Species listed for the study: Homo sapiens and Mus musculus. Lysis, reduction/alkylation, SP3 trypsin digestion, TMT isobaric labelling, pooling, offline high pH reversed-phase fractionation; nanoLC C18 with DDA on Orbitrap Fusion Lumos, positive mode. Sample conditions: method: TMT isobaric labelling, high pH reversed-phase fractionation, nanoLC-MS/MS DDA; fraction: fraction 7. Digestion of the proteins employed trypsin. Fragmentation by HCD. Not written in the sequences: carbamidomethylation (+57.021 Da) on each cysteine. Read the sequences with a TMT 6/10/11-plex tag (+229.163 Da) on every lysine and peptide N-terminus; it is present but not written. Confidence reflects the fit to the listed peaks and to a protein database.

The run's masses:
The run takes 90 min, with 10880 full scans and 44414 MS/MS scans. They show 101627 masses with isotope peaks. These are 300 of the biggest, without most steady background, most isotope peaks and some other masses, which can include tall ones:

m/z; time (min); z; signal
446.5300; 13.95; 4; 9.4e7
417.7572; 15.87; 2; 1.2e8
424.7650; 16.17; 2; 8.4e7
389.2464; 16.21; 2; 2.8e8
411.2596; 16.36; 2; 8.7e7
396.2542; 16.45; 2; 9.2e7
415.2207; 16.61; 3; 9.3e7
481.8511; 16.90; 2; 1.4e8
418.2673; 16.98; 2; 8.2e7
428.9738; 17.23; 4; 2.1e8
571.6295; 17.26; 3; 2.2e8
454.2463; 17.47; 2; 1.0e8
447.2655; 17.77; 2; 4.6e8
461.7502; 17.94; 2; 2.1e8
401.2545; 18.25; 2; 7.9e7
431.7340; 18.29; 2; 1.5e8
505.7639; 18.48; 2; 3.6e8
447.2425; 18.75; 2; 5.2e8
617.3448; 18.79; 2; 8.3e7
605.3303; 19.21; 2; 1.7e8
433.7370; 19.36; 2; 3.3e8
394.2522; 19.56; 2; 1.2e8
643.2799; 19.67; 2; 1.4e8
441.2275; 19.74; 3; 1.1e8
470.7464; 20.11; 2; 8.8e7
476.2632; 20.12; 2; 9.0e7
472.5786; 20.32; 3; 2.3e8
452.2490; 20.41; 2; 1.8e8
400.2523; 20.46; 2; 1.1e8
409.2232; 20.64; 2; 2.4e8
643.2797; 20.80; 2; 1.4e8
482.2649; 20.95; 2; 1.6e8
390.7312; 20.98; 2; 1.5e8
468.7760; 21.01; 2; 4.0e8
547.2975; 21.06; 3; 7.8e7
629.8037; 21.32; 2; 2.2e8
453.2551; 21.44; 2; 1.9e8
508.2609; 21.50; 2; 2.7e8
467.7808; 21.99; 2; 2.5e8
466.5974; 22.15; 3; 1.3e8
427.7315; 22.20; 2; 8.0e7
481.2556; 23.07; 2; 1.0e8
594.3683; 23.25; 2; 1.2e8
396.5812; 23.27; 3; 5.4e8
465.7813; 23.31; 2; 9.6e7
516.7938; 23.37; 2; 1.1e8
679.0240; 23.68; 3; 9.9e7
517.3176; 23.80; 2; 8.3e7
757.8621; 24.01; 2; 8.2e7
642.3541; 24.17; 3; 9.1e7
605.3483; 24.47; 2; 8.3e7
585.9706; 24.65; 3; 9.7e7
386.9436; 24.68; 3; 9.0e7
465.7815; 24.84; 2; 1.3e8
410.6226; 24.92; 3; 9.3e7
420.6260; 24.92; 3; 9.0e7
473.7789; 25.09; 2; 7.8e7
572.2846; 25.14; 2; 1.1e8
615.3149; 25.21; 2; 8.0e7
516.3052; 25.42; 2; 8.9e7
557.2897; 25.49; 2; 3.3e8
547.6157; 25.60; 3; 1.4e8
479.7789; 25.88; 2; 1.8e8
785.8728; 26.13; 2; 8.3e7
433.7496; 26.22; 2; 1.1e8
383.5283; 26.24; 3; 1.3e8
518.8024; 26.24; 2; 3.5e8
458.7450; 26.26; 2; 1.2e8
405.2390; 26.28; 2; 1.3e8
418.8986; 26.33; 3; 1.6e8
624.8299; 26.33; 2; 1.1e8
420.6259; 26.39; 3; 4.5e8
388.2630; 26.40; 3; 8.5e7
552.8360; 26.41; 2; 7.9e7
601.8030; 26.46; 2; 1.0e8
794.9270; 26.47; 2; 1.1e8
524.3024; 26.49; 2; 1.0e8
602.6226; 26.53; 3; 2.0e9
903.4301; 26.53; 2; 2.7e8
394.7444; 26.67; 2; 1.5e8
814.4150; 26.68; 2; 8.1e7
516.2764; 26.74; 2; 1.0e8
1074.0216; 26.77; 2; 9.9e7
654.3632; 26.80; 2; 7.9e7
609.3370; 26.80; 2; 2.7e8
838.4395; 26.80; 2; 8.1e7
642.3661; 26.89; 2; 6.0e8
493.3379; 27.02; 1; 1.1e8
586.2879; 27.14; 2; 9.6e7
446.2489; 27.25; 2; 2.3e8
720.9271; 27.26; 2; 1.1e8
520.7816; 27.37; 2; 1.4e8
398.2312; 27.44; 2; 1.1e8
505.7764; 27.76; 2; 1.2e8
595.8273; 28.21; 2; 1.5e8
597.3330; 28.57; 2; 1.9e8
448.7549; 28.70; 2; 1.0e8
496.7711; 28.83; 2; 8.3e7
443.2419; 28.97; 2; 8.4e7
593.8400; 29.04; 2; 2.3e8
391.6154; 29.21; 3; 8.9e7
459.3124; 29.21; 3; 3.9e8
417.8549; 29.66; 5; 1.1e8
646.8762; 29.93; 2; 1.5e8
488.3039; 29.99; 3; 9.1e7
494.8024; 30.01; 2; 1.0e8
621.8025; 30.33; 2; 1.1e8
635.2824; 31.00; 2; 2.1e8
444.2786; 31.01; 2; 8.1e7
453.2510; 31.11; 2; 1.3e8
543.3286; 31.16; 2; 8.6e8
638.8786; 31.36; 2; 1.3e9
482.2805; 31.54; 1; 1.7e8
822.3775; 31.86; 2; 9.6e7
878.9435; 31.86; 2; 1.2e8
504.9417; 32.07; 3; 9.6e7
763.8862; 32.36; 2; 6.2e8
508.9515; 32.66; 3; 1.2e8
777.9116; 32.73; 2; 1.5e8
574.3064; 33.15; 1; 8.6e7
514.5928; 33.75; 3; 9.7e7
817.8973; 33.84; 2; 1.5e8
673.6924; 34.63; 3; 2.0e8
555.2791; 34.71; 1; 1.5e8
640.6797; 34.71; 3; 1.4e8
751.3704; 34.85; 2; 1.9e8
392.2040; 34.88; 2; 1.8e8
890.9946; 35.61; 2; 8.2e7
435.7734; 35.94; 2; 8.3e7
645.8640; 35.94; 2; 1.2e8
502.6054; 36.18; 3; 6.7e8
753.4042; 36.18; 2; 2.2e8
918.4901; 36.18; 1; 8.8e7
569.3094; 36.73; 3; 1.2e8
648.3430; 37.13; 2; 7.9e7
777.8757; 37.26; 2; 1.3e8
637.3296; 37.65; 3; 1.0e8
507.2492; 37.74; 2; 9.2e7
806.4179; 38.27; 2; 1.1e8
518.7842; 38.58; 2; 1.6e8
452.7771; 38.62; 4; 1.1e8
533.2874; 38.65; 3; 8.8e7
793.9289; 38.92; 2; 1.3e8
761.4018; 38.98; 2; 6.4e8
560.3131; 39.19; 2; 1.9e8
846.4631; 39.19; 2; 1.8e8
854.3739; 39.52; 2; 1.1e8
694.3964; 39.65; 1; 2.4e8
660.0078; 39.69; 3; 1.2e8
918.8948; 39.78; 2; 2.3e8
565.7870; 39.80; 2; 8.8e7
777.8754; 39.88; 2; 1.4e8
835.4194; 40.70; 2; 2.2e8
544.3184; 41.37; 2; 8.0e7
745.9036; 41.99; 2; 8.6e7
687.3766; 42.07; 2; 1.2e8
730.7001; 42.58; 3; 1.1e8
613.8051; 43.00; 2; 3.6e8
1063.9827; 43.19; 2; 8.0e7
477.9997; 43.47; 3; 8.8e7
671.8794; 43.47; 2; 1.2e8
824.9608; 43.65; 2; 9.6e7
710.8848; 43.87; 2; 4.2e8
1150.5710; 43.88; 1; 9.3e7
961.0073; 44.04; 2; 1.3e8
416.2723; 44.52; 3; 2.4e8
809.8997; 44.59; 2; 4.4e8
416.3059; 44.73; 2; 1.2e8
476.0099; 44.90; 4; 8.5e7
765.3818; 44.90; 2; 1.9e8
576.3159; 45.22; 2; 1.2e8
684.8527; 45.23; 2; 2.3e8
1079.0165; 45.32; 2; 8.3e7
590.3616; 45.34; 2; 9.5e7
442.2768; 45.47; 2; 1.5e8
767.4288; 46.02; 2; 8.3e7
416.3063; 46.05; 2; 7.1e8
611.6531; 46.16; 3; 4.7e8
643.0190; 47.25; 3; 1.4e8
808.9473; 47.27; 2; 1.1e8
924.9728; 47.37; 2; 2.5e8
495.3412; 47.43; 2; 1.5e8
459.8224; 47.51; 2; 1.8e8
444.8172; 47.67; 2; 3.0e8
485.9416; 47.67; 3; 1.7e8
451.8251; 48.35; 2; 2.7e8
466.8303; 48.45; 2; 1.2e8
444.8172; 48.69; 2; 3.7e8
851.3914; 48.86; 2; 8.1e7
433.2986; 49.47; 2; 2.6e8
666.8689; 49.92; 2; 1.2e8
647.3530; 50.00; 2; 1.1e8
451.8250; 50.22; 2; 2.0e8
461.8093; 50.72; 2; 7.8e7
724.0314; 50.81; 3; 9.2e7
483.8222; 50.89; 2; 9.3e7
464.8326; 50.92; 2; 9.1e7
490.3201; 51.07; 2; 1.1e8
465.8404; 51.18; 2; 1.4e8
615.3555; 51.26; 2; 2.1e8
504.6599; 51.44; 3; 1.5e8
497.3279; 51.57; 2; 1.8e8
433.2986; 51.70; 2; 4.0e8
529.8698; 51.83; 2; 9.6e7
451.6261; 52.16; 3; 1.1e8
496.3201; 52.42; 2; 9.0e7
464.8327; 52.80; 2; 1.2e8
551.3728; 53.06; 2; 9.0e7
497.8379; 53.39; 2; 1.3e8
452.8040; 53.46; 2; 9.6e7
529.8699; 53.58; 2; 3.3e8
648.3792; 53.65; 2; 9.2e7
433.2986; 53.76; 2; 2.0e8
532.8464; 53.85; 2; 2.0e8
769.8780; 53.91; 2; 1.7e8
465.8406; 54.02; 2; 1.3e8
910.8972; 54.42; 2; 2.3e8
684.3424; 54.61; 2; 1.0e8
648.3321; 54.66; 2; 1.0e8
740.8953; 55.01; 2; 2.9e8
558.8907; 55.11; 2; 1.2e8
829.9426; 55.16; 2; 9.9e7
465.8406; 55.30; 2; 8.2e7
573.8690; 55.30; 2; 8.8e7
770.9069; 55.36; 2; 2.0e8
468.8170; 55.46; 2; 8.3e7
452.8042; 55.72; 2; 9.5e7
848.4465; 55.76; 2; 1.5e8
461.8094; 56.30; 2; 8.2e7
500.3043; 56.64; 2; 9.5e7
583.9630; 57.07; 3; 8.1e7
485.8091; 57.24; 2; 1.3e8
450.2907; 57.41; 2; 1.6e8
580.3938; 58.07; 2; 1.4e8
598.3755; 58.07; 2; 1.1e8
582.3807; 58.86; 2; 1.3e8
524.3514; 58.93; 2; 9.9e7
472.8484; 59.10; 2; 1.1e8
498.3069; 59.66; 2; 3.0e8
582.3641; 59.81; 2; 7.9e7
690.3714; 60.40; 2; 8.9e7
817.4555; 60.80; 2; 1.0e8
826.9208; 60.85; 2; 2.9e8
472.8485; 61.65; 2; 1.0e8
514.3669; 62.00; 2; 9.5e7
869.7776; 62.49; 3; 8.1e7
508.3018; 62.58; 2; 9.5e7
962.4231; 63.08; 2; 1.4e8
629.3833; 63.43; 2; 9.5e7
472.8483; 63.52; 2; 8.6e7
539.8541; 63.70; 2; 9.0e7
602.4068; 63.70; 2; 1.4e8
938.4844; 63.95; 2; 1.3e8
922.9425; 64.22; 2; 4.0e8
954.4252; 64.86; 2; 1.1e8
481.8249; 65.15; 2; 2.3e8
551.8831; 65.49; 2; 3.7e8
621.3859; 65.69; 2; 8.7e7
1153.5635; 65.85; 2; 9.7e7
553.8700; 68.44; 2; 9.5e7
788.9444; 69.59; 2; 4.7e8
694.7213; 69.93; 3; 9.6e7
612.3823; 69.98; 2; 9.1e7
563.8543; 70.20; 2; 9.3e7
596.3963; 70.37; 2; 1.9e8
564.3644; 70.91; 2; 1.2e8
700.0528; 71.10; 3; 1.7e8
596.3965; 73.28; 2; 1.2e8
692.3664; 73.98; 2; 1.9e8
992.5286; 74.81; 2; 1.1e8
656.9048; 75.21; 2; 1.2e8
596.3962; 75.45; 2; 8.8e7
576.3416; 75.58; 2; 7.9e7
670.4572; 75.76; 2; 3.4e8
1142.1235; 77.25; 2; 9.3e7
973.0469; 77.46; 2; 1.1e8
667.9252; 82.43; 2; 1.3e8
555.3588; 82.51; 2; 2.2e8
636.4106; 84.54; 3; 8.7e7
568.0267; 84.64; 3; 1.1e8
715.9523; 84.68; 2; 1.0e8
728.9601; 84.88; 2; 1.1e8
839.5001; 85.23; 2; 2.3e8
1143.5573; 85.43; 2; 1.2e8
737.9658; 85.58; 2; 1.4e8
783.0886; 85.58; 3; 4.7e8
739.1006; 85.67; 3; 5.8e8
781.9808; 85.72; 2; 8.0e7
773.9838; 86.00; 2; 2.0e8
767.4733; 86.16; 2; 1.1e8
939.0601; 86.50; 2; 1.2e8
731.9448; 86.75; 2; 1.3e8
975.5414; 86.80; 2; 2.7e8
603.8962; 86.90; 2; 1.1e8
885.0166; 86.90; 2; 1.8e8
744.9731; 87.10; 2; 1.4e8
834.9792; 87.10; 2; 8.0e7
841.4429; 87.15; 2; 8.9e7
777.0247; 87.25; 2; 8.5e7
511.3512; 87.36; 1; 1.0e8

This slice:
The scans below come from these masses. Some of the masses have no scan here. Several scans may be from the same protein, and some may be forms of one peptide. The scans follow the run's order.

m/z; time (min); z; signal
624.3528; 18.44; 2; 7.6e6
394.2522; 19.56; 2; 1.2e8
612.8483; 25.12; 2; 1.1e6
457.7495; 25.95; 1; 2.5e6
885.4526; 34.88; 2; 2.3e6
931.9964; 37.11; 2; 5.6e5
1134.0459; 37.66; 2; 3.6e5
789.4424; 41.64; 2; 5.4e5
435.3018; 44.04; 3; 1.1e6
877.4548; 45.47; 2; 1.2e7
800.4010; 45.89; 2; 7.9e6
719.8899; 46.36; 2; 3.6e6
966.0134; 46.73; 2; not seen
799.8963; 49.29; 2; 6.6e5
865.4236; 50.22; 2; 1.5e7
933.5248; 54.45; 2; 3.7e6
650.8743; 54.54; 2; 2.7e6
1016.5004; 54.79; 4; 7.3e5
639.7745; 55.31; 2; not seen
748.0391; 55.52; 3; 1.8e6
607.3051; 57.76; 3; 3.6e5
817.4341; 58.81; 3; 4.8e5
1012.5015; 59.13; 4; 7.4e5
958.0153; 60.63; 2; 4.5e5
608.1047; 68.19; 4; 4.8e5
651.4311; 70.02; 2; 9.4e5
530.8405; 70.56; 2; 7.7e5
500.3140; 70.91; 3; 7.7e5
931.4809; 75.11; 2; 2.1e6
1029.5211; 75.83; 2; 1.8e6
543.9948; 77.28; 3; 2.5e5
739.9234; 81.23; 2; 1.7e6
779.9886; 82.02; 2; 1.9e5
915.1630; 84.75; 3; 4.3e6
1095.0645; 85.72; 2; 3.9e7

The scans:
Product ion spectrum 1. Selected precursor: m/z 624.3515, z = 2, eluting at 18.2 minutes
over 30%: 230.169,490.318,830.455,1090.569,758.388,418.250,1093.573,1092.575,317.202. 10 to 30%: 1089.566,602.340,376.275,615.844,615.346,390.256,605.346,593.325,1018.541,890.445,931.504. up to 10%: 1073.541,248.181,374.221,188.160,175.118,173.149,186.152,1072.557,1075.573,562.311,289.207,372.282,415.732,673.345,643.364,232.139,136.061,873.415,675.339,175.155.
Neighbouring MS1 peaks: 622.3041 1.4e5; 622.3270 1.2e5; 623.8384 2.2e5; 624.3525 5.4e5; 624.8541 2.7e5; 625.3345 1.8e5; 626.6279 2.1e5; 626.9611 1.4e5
Top candidate: STPQDNK
Match confidence: 0.98
Source protein: Golgi apparatus membrane protein TVP23 homolog B (Tvp23b, Q9D8T4)
Identified fragments: y1+ 376.275; y2+ 490.318; y3+ 605.346; y5+ 830.455; y5++ 415.732; y6+ 931.504; b1+ 317.202; b2+ 418.250; b4+ 643.364; b5+ 758.388; a1+ 289.207; a2+ 390.256; precursor-H2O++ 615.346; precursor-NH3++ 615.844; intact tag 230.169

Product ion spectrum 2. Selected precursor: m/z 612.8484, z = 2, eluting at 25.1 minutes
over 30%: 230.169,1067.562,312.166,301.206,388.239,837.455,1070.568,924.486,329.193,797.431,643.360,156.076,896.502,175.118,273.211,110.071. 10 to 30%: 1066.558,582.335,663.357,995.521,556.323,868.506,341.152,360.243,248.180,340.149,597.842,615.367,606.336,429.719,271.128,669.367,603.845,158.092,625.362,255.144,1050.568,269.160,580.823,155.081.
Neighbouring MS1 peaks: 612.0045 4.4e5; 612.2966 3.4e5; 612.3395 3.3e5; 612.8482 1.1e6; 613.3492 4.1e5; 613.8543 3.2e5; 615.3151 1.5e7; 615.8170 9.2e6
Top candidate: ASPASPGVPGR
Match confidence: 0.99
Source protein: Voltage-dependent T-type calcium channel subunit alpha-1H (Cacna1h, O88427)
Identified fragments: y1+ 175.118; y3+ 329.193; y6+ 582.335; y7+ 669.367; y9+ 837.455; y10+ 924.486; b1+ 301.206; b2+ 388.239; b4+ 556.323; b5+ 643.360; b7+ 797.431; b8+ 896.502; b10+ 1050.568; y1-NH3+ 158.092; y3-NH3+ 312.166; a1+ 273.211; a2+ 360.243; a5+ 615.367; a8+ 868.506; precursor-H2O++ 603.845; int PG 155.081; intact tag 230.169

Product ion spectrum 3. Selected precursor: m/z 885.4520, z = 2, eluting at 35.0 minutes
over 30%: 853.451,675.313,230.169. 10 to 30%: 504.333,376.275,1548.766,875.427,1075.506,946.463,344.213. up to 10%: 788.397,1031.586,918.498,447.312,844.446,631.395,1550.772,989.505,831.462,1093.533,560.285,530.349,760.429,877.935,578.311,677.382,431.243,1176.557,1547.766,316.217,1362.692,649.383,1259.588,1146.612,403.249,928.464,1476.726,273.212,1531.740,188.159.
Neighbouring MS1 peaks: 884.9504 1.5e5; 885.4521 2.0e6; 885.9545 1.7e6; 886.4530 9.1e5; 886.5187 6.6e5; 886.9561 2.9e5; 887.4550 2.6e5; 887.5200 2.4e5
Top candidate: NSEDLSAETM[Oxidation]AK
Match confidence: 0.99
Source protein: Protein phosphatase methylesterase 1 (Ppme1, Q8BVQ5)
Identified fragments: y1+ 376.275; y2+ 447.312; b1+ 344.213; b2+ 431.243; b3+ 560.285; b4+ 675.313; b5+ 788.397; b6+ 875.427; b7+ 946.463; b8+ 1075.506; b9+ 1176.557; y3-CH4SO+ 530.349; y4-CH4SO+ 631.395; y4-H2O+ 677.382; y8-CH4SO+ 1031.586; y9-CH4SO+ 1146.612; y11-CH4SO+ 1362.692; b10-CH4SO+ 1259.588; a1+ 316.217; a2+ 403.249; precursor-CH4SO++ 853.451; intact tag 230.169

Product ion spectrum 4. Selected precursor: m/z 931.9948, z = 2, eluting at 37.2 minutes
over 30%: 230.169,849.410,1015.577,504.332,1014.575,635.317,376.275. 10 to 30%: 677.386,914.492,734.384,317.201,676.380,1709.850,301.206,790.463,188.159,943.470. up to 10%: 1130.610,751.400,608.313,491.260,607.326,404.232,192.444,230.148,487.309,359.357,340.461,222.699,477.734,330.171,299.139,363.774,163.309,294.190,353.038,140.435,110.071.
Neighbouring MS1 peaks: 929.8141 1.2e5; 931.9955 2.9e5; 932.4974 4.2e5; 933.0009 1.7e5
Top candidate: SSSGSVDPQLGDQK
Match confidence: 0.99
Source protein: Voltage-dependent T-type calcium channel subunit alpha-1H (Cacna1h, O88427)
Identified fragments: y1+ 376.275; y2+ 504.332; y4+ 676.380; y7+ 1014.575; b1+ 317.201; b2+ 404.232; b3+ 491.260; b5+ 635.317; b6+ 734.384; b7+ 849.410; y2-NH3+ 487.309; a5+ 607.326; intact tag 230.169; y7+ M+1 1015.577

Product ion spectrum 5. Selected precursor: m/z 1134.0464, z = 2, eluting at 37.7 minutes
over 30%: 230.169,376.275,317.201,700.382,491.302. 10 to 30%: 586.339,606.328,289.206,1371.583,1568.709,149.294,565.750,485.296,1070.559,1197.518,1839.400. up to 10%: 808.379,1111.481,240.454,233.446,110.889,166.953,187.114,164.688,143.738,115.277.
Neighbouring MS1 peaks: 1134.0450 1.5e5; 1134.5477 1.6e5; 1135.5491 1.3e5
Top candidate: SPATNPVSSSGGGMSDDDK
Match confidence: 0.99
Source protein: Conserved oligomeric Golgi complex subunit 2 (Cog2, Q921L5)
Identified fragments: y1+ 376.275; y2+ 491.302; y3+ 606.328; y5+ 808.379; y10+ 1197.518; y12+ 1371.583; b1+ 317.201; b3+ 485.296; b4+ 586.339; b5+ 700.382; b9+ 1070.559; a1+ 289.206; intact tag 230.169

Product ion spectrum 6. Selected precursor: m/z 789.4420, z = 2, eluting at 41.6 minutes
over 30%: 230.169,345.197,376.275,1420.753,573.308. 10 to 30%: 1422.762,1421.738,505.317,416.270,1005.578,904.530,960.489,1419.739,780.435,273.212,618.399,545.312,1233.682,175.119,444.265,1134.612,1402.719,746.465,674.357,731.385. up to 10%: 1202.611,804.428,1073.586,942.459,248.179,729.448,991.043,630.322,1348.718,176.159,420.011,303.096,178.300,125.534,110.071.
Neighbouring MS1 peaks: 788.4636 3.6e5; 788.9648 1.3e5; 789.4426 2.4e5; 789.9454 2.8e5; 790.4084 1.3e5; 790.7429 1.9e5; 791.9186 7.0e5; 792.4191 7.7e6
Top candidate: DVETGTQLEK
Match confidence: 0.99
Source protein: Staphylococcal nuclease domain-containing protein 1 (Snd1, Q78PY7)
Identified fragments: y1+ 376.275; y2+ 505.317; y3+ 618.399; y4+ 746.465; y6+ 904.530; y7+ 1005.578; y8+ 1134.612; y9+ 1233.682; b1+ 345.197; b2+ 444.265; b3+ 573.308; b4+ 674.357; b5+ 731.385; b7+ 960.489; b9+ 1202.611; b7-H2O+ 942.459; a2+ 416.270; a3+ 545.312; precursor-H2O++ 780.435; intact tag 230.169

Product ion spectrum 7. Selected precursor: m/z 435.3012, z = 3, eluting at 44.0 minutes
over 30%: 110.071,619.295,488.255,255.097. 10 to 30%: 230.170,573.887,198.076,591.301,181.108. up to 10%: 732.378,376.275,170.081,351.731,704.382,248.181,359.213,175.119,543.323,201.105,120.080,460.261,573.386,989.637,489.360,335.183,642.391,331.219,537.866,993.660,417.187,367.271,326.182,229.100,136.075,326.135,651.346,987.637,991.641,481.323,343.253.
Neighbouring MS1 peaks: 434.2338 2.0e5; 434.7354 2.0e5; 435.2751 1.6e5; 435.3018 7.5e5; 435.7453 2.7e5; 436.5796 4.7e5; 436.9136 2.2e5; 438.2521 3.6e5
Top candidate: unknown

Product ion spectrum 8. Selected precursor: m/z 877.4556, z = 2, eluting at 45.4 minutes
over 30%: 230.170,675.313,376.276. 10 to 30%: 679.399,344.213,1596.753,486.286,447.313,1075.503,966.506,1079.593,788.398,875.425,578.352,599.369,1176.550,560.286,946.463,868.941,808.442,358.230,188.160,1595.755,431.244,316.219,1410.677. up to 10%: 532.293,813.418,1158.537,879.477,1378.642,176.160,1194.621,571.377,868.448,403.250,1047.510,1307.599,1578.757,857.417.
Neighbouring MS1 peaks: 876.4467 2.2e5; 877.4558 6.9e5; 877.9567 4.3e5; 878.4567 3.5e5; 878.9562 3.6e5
Against scan 3, this peptide measures about 15.99 Da lighter. Shared peaks include that scan's b4+, b5+, b6+, b7+, b8+, b9+, y1+ and y2+.
Top candidate: NSEDLSAETMAK
Match confidence: 0.99
Source protein: Protein phosphatase methylesterase 1 (Ppme1, Q8BVQ5)
Identified fragments: y1+ 376.276; y2+ 447.313; y3+ 578.352; y4+ 679.399; y5+ 808.442; y6+ 879.477; y7+ 966.506; y8+ 1079.593; y9+ 1194.621; b1+ 344.213; b2+ 431.244; b3+ 560.286; b4+ 675.313; b5+ 788.398; b6+ 875.425; b7+ 946.463; b8+ 1075.503; b9+ 1176.550; b10+ 1307.599; b11+ 1378.642; b6-H2O+ 857.417; b9-H2O+ 1158.537; a1+ 316.219; a2+ 403.250; a3+ 532.293; a8+ 1047.510; precursor-H2O++ 868.448; precursor-NH3++ 868.941; intact tag 230.170

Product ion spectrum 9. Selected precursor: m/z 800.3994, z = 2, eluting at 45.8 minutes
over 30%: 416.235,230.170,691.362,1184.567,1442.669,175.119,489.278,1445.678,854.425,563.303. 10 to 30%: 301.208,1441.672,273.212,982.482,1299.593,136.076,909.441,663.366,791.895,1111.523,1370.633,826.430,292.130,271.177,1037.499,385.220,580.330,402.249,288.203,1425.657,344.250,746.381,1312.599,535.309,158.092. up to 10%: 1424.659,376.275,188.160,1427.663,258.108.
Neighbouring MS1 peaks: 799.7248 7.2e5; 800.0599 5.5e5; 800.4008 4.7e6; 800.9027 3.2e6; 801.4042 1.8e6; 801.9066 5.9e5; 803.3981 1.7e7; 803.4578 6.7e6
Top candidate: ADFQYQESNLR
Match confidence: 0.99
Source protein: Protein FAM76B (Fam76b, Q80XP8)
Identified fragments: y1+ 175.119; y2+ 288.203; y3+ 402.249; y4+ 489.278; y6+ 746.381; y7+ 909.441; y8+ 1037.499; y9+ 1184.567; y10+ 1299.593; b1+ 301.208; b2+ 416.235; b3+ 563.303; b4+ 691.362; b5+ 854.425; b6+ 982.482; b7+ 1111.523; b9+ 1312.599; y1-NH3+ 158.092; y2-NH3+ 271.177; y3-NH3+ 385.220; a1+ 273.212; a3+ 535.309; a4+ 663.366; a5+ 826.430; precursor-NH3++ 791.895; int QE 258.108; int QY 292.130; Y immonium 136.076; intact tag 230.170

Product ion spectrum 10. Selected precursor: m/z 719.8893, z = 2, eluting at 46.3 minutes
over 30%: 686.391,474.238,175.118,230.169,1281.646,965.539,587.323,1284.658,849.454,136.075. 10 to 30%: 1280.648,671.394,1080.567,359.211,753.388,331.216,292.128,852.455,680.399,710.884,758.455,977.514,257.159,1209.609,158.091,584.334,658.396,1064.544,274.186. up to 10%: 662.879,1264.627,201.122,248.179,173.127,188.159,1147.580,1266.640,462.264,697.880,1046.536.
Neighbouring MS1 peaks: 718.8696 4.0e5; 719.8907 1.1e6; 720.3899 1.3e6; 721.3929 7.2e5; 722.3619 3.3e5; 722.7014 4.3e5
Top candidate: EDLVYQSTVR
Match confidence: 0.99
Source protein: Immunoglobulin superfamily member 21 (Igsf21, Q7TNR6)
Identified fragments: y1+ 175.118; y2+ 274.186; y4+ 462.264; y6+ 753.388; y7+ 852.455; y8+ 965.539; y9+ 1080.567; b1+ 359.211; b2+ 474.238; b3+ 587.323; b4+ 686.391; b5+ 849.454; b6+ 977.514; b7+ 1064.544; y1-NH3+ 158.091; y2-NH3+ 257.159; b7-H2O+ 1046.536; b8-H2O+ 1147.580; a1+ 331.216; a4+ 658.396; precursor-H2O++ 710.884; int TV-CO 173.127; int TV 201.122; int YQ 292.128; Y immonium 136.075; intact tag 230.169

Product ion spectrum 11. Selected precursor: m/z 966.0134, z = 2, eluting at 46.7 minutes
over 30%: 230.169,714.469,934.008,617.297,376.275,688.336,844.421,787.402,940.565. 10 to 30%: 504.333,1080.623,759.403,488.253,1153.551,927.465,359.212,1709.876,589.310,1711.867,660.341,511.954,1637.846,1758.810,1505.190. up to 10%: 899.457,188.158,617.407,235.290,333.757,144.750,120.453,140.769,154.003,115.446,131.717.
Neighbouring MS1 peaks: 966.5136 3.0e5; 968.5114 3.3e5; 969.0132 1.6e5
Top candidate: EEEAVGM[Oxidation]PEPLQK
Match confidence: 0.99
Source protein: Rho guanine nucleotide exchange factor 40 (Arhgef40, Q3UPH7)
Identified fragments: y1+ 376.275; y2+ 504.333; y4+ 714.469; y6+ 940.565; b1+ 359.212; b2+ 488.253; b3+ 617.297; b4+ 688.336; b5+ 787.402; b6+ 844.421; y8-CH4SO+ 1080.623; b7-CH4SO+ 927.465; b9-CH4SO+ 1153.551; a4+ 660.341; a5+ 759.403; precursor-CH4SO++ 934.008; intact tag 230.169

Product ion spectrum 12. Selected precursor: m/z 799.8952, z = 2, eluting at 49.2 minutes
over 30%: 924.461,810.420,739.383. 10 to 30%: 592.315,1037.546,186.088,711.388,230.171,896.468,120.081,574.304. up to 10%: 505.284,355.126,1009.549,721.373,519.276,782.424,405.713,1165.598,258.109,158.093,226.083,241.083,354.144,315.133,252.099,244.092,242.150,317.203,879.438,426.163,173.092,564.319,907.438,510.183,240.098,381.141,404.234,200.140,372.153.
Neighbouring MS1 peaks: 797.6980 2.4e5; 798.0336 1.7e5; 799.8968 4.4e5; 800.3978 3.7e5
Top candidate: SSTSFANIQENAT
Match confidence: 0.99
Source protein: Osteopetrosis-associated transmembrane protein 1 (Ostm1, Q8BGT0)
Identified fragments: b1+ 317.203; b2+ 404.234; b3+ 505.284; b4+ 592.315; b5+ 739.383; b6+ 810.420; b7+ 924.461; b8+ 1037.546; b9+ 1165.598; y2-H2O+ 173.092; b4-H2O+ 574.304; b5-H2O+ 721.373; b7-NH3+ 907.438; a4+ 564.319; a5+ 711.388; a6+ 782.424; a7+ 896.468; a8+ 1009.549; int AN-CO 158.093; int AN 186.088; int EN-H2O 226.083; int QE-H2O 240.098; int IQ 242.150; int EN 244.092; int QE 258.109; int ENA 315.133; int QEN-H2O 354.144; int QEN 372.153; F immonium 120.081; intact tag 230.171

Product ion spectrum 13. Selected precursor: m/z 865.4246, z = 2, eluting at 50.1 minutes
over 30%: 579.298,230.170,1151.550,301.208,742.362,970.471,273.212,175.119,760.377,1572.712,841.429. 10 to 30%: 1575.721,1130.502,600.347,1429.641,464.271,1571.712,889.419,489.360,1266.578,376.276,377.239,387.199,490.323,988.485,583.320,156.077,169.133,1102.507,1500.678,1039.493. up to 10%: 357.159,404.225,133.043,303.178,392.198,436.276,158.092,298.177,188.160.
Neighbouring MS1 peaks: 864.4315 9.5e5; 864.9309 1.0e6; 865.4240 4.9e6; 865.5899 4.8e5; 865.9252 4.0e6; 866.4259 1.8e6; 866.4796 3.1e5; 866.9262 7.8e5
Top candidate: AYDYVECPVTGAR
Match confidence: 0.99
Source protein: Holocytochrome c-type synthase (Hccs, P53702)
Identified fragments: y1+ 175.119; y3+ 303.178; y4+ 404.225; y6+ 600.347; y7+ 760.377; y8+ 889.419; y9+ 988.485; y10+ 1151.550; y11+ 1266.578; y12+ 1429.641; b1+ 301.208; b2+ 464.271; b3+ 579.298; b4+ 742.362; b5+ 841.429; b6+ 970.471; b7+ 1130.502; y1-NH3+ 158.092; y4-NH3+ 387.199; y6-NH3+ 583.320; a1+ 273.212; a2+ 436.276; a7+ 1102.507; int PVT 298.177; int CPV 357.159; C(cam) immonium 133.043; intact tag 230.170

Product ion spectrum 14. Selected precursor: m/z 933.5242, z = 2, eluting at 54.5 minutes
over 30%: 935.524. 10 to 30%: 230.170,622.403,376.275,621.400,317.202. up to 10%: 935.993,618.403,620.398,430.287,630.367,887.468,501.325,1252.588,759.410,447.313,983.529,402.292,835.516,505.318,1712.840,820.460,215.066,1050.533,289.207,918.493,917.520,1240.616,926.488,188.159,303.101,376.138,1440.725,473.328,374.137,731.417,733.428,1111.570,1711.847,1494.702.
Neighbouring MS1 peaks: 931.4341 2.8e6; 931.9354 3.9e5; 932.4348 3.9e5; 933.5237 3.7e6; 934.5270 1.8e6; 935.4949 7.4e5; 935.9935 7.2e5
Top candidate: unassigned

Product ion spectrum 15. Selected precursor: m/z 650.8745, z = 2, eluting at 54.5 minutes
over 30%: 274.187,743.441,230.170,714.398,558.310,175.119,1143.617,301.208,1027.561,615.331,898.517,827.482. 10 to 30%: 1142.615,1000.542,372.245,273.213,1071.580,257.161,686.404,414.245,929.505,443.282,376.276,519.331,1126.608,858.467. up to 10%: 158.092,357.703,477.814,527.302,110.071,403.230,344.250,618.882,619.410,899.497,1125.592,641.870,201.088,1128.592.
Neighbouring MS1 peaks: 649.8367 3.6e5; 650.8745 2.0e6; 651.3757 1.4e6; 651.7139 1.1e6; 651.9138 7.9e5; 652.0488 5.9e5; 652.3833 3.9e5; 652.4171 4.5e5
Top candidate: AAADGVLAEVR
Match confidence: 0.99
Source protein: Programmed cell death protein 7 (Pdcd7, Q9WTY1)
Identified fragments: y1+ 175.119; y2+ 274.187; y3+ 403.230; y7+ 743.441; y8+ 858.467; y9+ 929.505; y10+ 1000.542; b1+ 301.208; b2+ 372.245; b3+ 443.282; b4+ 558.310; b5+ 615.331; b6+ 714.398; b7+ 827.482; b8+ 898.517; b9+ 1027.561; y1-NH3+ 158.092; y2-NH3+ 257.161; a1+ 273.213; a2+ 344.250; a6+ 686.404; precursor-H2O++ 641.870; int AE 201.088; intact tag 230.170

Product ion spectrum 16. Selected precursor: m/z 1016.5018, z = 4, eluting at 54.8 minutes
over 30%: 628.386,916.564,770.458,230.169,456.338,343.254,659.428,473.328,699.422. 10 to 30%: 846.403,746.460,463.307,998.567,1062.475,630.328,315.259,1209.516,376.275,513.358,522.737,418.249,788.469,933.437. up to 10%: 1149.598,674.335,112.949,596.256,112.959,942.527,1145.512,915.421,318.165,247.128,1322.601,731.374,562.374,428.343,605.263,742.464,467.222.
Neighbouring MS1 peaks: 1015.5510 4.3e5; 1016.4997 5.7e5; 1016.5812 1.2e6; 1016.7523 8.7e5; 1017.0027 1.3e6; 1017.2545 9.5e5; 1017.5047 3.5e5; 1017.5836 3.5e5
Top candidate: TSPDTDSEM[Oxidation]LIDQSPSDDKGHTEENLSPVSK
Match confidence: 0.99
Source protein: Soluble lamin-associated protein of 75 kDa (Fam169a, Q5XG69)
Identified fragments: y1+ 376.275; y2+ 463.307; y3+ 562.374; y4+ 659.428; y5+ 746.460; y13++ 942.527; y17++ 1149.598; b2+ 418.249; b4+ 630.328; b5+ 731.374; b6+ 846.403; b7+ 933.437; b8+ 1062.475; b9+ 1209.516; b10+ 1322.601; b7-H2O+ 915.421; b9-CH4SO+ 1145.512; intact tag 230.169

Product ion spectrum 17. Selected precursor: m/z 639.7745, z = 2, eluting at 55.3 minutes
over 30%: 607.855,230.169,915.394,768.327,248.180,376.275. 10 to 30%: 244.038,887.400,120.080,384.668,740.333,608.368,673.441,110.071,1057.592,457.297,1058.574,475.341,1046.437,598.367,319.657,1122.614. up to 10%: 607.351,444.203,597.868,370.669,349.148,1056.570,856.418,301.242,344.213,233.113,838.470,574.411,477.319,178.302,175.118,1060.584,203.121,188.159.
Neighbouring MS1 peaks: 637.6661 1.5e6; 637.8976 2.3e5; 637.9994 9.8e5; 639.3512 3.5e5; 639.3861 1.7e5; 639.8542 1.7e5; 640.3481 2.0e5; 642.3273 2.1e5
Top candidate: unidentified

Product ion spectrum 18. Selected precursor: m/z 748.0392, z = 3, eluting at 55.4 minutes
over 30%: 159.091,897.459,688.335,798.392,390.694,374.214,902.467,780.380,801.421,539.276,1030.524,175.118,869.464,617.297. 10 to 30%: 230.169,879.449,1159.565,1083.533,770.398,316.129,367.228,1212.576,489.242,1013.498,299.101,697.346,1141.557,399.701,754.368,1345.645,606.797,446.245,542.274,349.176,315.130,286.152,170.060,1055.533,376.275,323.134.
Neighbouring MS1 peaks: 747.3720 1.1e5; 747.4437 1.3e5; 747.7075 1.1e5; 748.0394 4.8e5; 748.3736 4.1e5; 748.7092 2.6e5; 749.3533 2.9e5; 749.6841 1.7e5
Top candidate: HGDTGTVWEQTLAQDAQR
Match confidence: 0.99
Source protein: Tumor necrosis factor receptor superfamily member 19 (Tnfrsf19, Q9JLL3)
Identified fragments: y1+ 175.118; y3+ 374.214; y4+ 489.242; y5+ 617.297; y6+ 688.335; y7+ 801.421; y8+ 902.467; y9+ 1030.524; y10+ 1159.565; y11+ 1345.645; b1+ 367.228; b3+ 539.276; b5+ 697.346; b5++ 349.176; b6+ 798.392; b6++ 399.701; b7+ 897.459; b8+ 1083.533; b8++ 542.274; b9+ 1212.576; b9++ 606.797; y2-NH3+ 286.152; y9-NH3+ 1013.498; y10-H2O+ 1141.557; b6-H2O+ 780.380; b6-H2O++ 390.694; b7-H2O+ 879.449; a6+ 770.398; a7+ 869.464; int AQD 315.130; int WE 316.129; W immonium 159.091; intact tag 230.169

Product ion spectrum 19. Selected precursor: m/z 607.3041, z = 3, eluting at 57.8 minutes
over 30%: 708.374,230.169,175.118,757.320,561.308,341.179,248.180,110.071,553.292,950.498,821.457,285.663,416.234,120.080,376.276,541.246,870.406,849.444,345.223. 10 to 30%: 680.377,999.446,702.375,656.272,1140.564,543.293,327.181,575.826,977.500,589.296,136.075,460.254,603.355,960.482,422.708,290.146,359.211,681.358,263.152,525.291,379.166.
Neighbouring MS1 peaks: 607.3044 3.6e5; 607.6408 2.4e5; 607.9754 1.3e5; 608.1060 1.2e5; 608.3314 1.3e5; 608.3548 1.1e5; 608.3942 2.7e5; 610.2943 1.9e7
Top candidate: ETTFLEITDNHDR
Match confidence: 0.99
Source protein: BTB/POZ domain-containing protein KCTD4 (Kctd4, Q9D7X1)
Identified fragments: y1+ 175.118; y2+ 290.146; y4+ 541.246; y5+ 656.272; y6+ 757.320; y6++ 379.166; y7+ 870.406; y8+ 999.446; b1+ 359.211; b2+ 460.254; b3+ 561.308; b4+ 708.374; b5+ 821.457; b6+ 950.498; b3-H2O+ 543.293; a4+ 680.377; H immonium 110.071; F immonium 120.080; intact tag 230.169

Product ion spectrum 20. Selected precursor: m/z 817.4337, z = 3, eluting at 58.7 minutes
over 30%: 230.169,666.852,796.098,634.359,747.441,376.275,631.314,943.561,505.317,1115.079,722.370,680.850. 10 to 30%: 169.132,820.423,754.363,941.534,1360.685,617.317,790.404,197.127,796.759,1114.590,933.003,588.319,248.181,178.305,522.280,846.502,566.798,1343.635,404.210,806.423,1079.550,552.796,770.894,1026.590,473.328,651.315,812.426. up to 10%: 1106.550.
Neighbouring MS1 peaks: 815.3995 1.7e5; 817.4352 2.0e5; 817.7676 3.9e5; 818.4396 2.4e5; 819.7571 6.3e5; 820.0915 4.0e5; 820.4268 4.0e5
Top candidate: YEERPVEEVM[Oxidation]PVLEEK
Match confidence: 0.99
Source protein: Staphylococcal nuclease domain-containing protein 1 (Snd1, Q78PY7)
Identified fragments: y1+ 376.275; y2+ 505.317; y3+ 634.359; y4+ 747.441; y5+ 846.502; y6+ 943.561; b2+ 522.280; b3+ 651.315; b4++ 404.210; b7++ 566.798; b8++ 631.314; b9+ 1360.685; b9++ 680.850; b10++ 754.363; precursor-CH4SO+++ 796.098; int PV-CO 169.132; int PV 197.127; intact tag 230.169

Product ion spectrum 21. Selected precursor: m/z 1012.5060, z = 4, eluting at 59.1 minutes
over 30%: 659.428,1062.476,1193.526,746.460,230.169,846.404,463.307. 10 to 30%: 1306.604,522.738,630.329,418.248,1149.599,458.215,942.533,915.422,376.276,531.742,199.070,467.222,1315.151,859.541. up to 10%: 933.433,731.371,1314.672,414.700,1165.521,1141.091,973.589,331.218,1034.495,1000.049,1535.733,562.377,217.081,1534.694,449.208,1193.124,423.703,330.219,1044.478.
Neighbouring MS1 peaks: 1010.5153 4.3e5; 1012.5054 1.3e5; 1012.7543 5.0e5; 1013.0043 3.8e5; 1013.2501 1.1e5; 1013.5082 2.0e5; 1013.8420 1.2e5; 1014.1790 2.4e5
Compared with scan 16, the neutral mass is about 15.98 Da lighter. Shared peaks include scan 16's b8+, y1+, y2+, y3+, y4+, y5+, y13++ and y17++. Moved by the same mass: that scan's b9+ to 1193.526, b10+ to 1306.604.
Top candidate: TSPDTDSEMLIDQSPSDDKGHTEENLSPVSK
Match confidence: 0.99
Source protein: Soluble lamin-associated protein of 75 kDa (Fam169a, Q5XG69)
Identified fragments: y1+ 376.276; y2+ 463.307; y3+ 562.377; y4+ 659.428; y4++ 330.219; y5+ 746.460; y6+ 859.541; y7+ 973.589; y13++ 942.533; y14++ 1000.049; y17++ 1149.599; y18++ 1193.124; y20++ 1314.672; b1+ 331.218; b2+ 418.248; b4+ 630.329; b5+ 731.371; b6+ 846.404; b7+ 933.433; b8+ 1062.476; b9+ 1193.526; b10+ 1306.604; b12+ 1534.694; y17-NH3++ 1141.091; b7-H2O+ 915.422; b8-H2O+ 1044.478; a9+ 1165.521; int DT-H2O 199.070; int DT 217.081; intact tag 230.169

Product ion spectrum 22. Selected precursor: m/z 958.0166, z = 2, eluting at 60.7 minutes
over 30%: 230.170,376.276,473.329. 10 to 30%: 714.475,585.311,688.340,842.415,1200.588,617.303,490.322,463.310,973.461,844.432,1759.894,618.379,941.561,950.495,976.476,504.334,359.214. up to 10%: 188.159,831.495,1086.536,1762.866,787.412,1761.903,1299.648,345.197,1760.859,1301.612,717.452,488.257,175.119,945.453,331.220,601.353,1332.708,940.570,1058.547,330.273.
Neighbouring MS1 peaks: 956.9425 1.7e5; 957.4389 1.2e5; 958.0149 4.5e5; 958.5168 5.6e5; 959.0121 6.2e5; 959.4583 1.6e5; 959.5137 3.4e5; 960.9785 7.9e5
Against scan 11, this peptide measures about 15.99 Da lighter. The peaks in common include scan 11's b3+, b4+, b5+, b6+, y1+, y2+, y4+ and y6+.
Top candidate: EEEAVGMPEPLQK
Match confidence: 0.99
Source protein: Rho guanine nucleotide exchange factor 40 (Arhgef40, Q3UPH7)
Identified fragments: y1+ 376.276; y2+ 504.334; y4+ 714.475; y6+ 940.570; b1+ 359.214; b2+ 488.257; b3+ 617.303; b4+ 688.340; b5+ 787.412; b6+ 844.432; a1+ 331.220; intact tag 230.170

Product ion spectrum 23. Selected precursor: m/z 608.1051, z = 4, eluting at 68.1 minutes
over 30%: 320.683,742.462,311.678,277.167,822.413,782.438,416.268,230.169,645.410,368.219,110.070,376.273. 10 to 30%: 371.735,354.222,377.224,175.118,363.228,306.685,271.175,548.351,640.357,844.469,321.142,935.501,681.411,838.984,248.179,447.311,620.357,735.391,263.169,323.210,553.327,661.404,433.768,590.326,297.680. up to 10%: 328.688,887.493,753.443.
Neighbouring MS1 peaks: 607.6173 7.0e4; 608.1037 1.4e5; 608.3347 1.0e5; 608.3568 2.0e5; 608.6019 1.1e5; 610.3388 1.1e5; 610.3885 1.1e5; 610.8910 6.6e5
Top candidate: SVHSLISDFKDPPTAK
Match confidence: 0.99
Source protein: Syntaxin-binding protein 1 (Stxbp1, O08599)
Identified fragments: y1+ 376.273; y2+ 447.311; y4+ 645.410; y4++ 323.210; y5+ 742.462; y5++ 371.735; y8++ 681.411; y10++ 782.438; y11++ 838.984; b2+ 416.268; b3+ 553.327; b3++ 277.167; b4+ 640.357; b4++ 320.683; b5+ 753.443; b5++ 377.224; b6++ 433.768; b11++ 844.469; b4-H2O++ 311.678; b5-H2O++ 368.219; int DFK 620.357; H immonium 110.070; intact tag 230.169

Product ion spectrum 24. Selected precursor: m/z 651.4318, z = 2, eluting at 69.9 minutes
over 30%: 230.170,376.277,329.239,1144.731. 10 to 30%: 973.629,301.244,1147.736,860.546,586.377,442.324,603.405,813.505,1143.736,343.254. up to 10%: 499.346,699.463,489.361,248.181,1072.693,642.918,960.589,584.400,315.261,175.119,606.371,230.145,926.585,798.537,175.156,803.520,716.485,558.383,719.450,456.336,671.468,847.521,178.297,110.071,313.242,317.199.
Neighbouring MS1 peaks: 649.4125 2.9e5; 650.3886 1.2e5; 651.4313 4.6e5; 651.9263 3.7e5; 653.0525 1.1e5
Top candidate: VLGSINIK
Match confidence: 0.99
Source protein: Malonyl-CoA-acyl carrier protein transacylase, mitochondrial (Mcat, Q8R3F5)
Identified fragments: y1+ 376.277; y2+ 489.361; y3+ 603.405; y4+ 716.485; y5+ 803.520; y6+ 860.546; y7+ 973.629; b1+ 329.239; b2+ 442.324; b3+ 499.346; b4+ 586.377; b5+ 699.463; b6+ 813.505; b7+ 926.585; a1+ 301.244; a4+ 558.383; a5+ 671.468; precursor-NH3++ 642.918; intact tag 230.170

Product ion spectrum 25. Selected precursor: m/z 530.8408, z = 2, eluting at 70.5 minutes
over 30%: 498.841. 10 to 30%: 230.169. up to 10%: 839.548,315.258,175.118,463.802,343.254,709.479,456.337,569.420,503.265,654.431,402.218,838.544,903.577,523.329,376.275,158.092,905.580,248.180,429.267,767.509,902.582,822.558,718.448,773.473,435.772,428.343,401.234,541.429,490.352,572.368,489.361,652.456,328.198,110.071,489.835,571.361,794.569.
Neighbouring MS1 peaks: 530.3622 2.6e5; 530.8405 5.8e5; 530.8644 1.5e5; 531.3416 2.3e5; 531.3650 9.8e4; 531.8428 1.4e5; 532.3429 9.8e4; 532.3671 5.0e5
Top candidate: ILLM[Oxidation]GLR
Match confidence: 0.98
Source protein: Ras-related GTP-binding protein C (Rragc, Q99K70) (or a close relative)
Identified fragments: y1+ 175.118; b1+ 343.254; b2+ 456.337; b3+ 569.420; b5+ 773.473; y1-NH3+ 158.092; y3-NH3+ 328.198; y6-CH4SO+ 654.431; b4-CH4SO+ 652.456; b5-CH4SO+ 709.479; b6-CH4SO+ 822.558; a1+ 315.258; a2+ 428.343; a3+ 541.429; precursor-CH4SO++ 498.841; intact tag 230.169

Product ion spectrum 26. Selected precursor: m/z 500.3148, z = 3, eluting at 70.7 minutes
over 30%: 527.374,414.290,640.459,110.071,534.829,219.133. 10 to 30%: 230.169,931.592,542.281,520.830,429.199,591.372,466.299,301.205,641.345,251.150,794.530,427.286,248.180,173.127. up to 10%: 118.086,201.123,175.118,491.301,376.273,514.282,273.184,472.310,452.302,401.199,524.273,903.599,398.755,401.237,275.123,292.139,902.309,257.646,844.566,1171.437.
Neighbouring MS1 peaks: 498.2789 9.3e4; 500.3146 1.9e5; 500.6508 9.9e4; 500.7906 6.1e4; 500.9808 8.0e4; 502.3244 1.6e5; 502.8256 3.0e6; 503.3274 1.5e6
Top candidate: ALLLPGHHLVTV
Match confidence: 0.99
Source protein: Staphylococcal nuclease domain-containing protein 1 (Snd1, Q78PY7)
Identified fragments: y1+ 118.086; y2+ 219.133; b1+ 301.205; b2+ 414.290; b3+ 527.374; b4+ 640.459; b6+ 794.530; b7+ 931.592; b7++ 466.299; b8++ 534.829; b9++ 591.372; y2-H2O+ 201.123; a7+ 903.599; int HL 251.150; int HH 275.123; int PGH 292.139; int PGHH 429.199; int PGHHL 542.281; H immonium 110.071; intact tag 230.169

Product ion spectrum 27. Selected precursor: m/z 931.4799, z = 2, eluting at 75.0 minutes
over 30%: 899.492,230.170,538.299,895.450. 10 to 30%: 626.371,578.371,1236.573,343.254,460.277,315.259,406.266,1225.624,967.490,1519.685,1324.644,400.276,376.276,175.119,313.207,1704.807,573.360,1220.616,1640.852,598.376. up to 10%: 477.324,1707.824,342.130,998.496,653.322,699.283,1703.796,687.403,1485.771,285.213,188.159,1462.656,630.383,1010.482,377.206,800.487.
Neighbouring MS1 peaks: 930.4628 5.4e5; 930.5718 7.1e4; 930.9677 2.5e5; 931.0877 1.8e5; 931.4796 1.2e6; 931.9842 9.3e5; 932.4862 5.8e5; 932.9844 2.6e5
Top candidate: LGPEPEDLEDLYSR
Match confidence: 0.90
Source protein: 26S proteasome regulatory subunit 6B (Psmc4, P54775)
Identified fragments: y1+ 175.119; y4+ 538.299; y5+ 653.322; y7+ 895.450; y8+ 1010.482; y10+ 1236.573; y12+ 1462.656; y13+ 1519.685; b1+ 343.254; b2+ 400.276; b4+ 626.371; b7+ 967.490; b10+ 1324.644; a1+ 315.259; a4+ 598.376; int PED 342.130; int PEDLED 699.283; intact tag 230.170

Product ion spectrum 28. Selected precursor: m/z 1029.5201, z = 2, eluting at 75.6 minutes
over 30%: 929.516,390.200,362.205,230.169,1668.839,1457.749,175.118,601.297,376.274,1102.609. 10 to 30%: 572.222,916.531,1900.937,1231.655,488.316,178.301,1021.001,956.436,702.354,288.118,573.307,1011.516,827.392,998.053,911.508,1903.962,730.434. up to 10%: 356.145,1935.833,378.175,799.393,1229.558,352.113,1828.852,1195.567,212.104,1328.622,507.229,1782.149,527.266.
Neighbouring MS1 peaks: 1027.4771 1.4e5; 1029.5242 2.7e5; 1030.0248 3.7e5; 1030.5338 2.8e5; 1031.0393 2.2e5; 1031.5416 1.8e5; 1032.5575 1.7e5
Top candidate: CPNPEEGESVLELSLR
Match confidence: 0.99
Source protein: Glucose 1,6-bisphosphate synthase (Pgm2l1, Q8CAA7)
Identified fragments: y1+ 175.118; y4+ 488.316; y6+ 730.434; y8+ 916.531; y10+ 1102.609; y11+ 1231.655; y13+ 1457.749; y15+ 1668.839; b1+ 390.200; b3+ 601.297; b5+ 827.392; b6+ 956.436; a1+ 362.205; a3+ 573.307; a5+ 799.393; precursor-NH3++ 1021.001; int PN 212.104; int PEE 356.145; intact tag 230.169

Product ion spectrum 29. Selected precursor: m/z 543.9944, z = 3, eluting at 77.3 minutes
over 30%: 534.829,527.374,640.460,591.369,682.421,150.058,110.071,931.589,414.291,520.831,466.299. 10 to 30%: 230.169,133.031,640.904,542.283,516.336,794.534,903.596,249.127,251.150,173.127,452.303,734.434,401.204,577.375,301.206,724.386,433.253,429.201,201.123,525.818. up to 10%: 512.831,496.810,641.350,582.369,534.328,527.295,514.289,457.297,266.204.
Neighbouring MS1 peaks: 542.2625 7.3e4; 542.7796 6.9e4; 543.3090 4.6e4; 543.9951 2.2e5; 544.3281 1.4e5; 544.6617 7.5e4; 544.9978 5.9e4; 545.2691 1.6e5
Relative to scan 26, the neutral mass is about 131.04 Da heavier. Shared peaks include that scan's b2+, b3+, b4+, b6+, b7+, b7++, b8++ and b9++. Shifted by that mass: scan 26's y1+ to 249.127 (y2+ here).
Top candidate: ALLLPGHHLVTVM
Match confidence: 0.99
Source protein: Staphylococcal nuclease domain-containing protein 1 (Snd1, Q78PY7)
Identified fragments: y1+ 150.058; y2+ 249.127; b1+ 301.206; b2+ 414.291; b3+ 527.374; b4+ 640.460; b6+ 794.534; b7+ 931.589; b7++ 466.299; b8++ 534.829; b9++ 591.369; b10++ 640.904; b7-H2O++ 457.297; b8-H2O++ 525.818; b9-H2O++ 582.369; b11-H2O++ 682.421; a7+ 903.596; int VT-CO 173.127; int VT 201.123; int HL 251.150; int PGHH 429.201; int PGHHL 542.283; int PGHHLV 641.350; H immonium 110.071; intact tag 230.169

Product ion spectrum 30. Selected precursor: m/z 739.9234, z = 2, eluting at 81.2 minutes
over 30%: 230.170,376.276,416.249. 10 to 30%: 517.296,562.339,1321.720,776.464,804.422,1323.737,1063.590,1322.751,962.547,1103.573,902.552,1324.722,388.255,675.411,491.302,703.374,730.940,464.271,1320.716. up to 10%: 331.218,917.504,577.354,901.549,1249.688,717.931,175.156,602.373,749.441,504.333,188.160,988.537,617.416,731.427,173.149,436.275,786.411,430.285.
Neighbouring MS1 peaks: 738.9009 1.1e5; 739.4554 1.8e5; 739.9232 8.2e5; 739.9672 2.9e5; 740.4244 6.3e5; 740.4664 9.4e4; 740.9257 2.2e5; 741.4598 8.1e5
Top candidate: WTWTIADK
Match confidence: 0.99
Source protein: Very long chain fatty acid elongase 4 (Elovl4, Q9EQC4)
Identified fragments: y1+ 376.276; y2+ 491.302; y3+ 562.339; y4+ 675.411; y5+ 776.464; y6+ 962.547; y7+ 1063.590; b1+ 416.249; b2+ 517.296; b3+ 703.374; b4+ 804.422; b5+ 917.504; b6+ 988.537; b7+ 1103.573; b4-H2O+ 786.411; a1+ 388.255; intact tag 230.170

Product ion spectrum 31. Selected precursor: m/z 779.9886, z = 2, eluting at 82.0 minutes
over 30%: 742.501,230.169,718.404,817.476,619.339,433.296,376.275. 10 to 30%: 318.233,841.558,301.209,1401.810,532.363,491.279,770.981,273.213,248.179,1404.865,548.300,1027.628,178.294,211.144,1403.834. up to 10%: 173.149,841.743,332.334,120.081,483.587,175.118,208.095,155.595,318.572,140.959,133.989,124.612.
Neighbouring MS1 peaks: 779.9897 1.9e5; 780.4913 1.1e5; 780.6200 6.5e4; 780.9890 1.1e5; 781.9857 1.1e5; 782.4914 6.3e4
Top candidate: AW[Trp->Kynurenin]GAVVPLVGK
Match confidence: 0.90
Source protein: CYFIP-related Rac1 interactor B (Cyrib, Q921M7)
Identified fragments: y1+ 376.275; y2+ 433.296; y3+ 532.363; y5+ 742.501; y6+ 841.558; b1+ 301.209; b2+ 491.279; b3+ 548.300; b4+ 619.339; b5+ 718.404; b6+ 817.476; b8+ 1027.628; a1+ 273.213; precursor-H2O++ 770.981; int PL 211.144; intact tag 230.169

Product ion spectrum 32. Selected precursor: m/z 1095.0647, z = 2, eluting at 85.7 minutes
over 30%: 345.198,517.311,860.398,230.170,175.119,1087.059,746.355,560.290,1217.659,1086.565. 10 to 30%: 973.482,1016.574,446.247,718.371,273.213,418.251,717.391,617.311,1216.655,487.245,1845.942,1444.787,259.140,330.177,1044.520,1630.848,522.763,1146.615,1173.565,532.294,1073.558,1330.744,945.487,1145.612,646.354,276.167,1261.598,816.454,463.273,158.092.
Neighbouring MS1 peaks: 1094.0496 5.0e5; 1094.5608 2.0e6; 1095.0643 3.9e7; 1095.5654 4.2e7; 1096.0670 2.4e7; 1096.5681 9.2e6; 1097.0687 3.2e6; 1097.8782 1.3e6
Top candidate: DTNGENIAESLVAEGLATR
Match confidence: 0.99
Source protein: Staphylococcal nuclease domain-containing protein 1 (Snd1, Q78PY7)
Identified fragments: y1+ 175.119; y2+ 276.167; y5+ 517.311; y6+ 646.354; y7+ 717.391; y8+ 816.454; y10+ 1016.574; y11+ 1145.612; y12+ 1216.655; b1+ 345.198; b2+ 446.247; b3+ 560.290; b4+ 617.311; b5+ 746.355; b6+ 860.398; b7+ 973.482; b8+ 1044.520; b9+ 1173.565; y1-NH3+ 158.092; y2-NH3+ 259.140; y3-NH3+ 330.177; a2+ 418.251; a3+ 532.294; a7+ 945.487; precursor-NH3++ 1086.565; intact tag 230.170; precursor-NH3++ M+1 1087.059; y11+ M+1 1146.615; y12+ M+1 1217.659

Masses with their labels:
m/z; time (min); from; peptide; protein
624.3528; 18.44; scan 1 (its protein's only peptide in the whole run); STPQDNK; Tvp23b (rests on one peptide)
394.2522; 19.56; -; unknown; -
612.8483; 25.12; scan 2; ASPASPGVPGR; Cacna1h
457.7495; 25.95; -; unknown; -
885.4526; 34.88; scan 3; NSEDLSAETM[Oxidation]AK; Ppme1
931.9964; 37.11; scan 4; SSSGSVDPQLGDQK; Cacna1h
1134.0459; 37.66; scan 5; SPATNPVSSSGGGMSDDDK; Cog2
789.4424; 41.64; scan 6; DVETGTQLEK; Snd1
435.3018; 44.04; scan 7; unknown; -
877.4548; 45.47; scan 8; NSEDLSAETMAK; Ppme1
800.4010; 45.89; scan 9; ADFQYQESNLR; Fam76b
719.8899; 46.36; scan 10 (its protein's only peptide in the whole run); EDLVYQSTVR; Igsf21 (rests on one peptide)
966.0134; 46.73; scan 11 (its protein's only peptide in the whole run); EEEAVGM[Oxidation]PEPLQK; Arhgef40 (rests on one peptide)
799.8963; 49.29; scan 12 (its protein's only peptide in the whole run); SSTSFANIQENAT; Ostm1 (rests on one peptide)
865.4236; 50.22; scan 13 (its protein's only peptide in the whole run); AYDYVECPVTGAR; Hccs (rests on one peptide)
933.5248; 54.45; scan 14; unknown; -
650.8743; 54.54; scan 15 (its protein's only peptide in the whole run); AAADGVLAEVR; Pdcd7 (rests on one peptide)
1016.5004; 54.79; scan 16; TSPDTDSEM[Oxidation]LIDQSPSDDKGHTEENLSPVSK; Fam169a
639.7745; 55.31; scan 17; unknown; -
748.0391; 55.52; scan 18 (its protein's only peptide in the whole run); HGDTGTVWEQTLAQDAQR; Tnfrsf19 (rests on one peptide)
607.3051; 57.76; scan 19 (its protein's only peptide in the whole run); ETTFLEITDNHDR; Kctd4 (rests on one peptide)
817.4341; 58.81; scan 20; YEERPVEEVM[Oxidation]PVLEEK; Snd1
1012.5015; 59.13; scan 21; TSPDTDSEMLIDQSPSDDKGHTEENLSPVSK; Fam169a
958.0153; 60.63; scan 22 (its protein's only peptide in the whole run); EEEAVGMPEPLQK; Arhgef40 (rests on one peptide)
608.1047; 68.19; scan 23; SVHSLISDFKDPPTAK; Stxbp1
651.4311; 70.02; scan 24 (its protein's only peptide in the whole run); VLGSINIK; Mcat (rests on one peptide)
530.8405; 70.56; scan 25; ILLM[Oxidation]GLR; Rragc (or a close relative)
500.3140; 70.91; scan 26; ALLLPGHHLVTV; Snd1
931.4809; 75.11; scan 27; LGPEPEDLEDLYSR; Psmc4
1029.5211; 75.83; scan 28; CPNPEEGESVLELSLR; Pgm2l1
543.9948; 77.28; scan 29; ALLLPGHHLVTVM; Snd1
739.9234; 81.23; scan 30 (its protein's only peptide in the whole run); WTWTIADK; Elovl4 (rests on one peptide)
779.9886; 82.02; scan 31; AW[Trp->Kynurenin]GAVVPLVGK; Cyrib
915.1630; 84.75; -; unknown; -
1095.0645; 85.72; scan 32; DTNGENIAESLVAEGLATR; Snd1

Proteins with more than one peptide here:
- Scans 2 and 4: 2 peptides of Voltage-dependent T-type calcium channel subunit alpha-1H (Cacna1h, O88427). These scans cover residues 28-38 and 1103-1116 of its 2365 residues.
- Scans 6, 20, 26, 29 and 32: 5 peptides of Staphylococcal nuclease domain-containing protein 1 (Snd1, Q78PY7). These scans cover residues 117-135, 210-222, 661-676 and 700-709 of its 910 residues.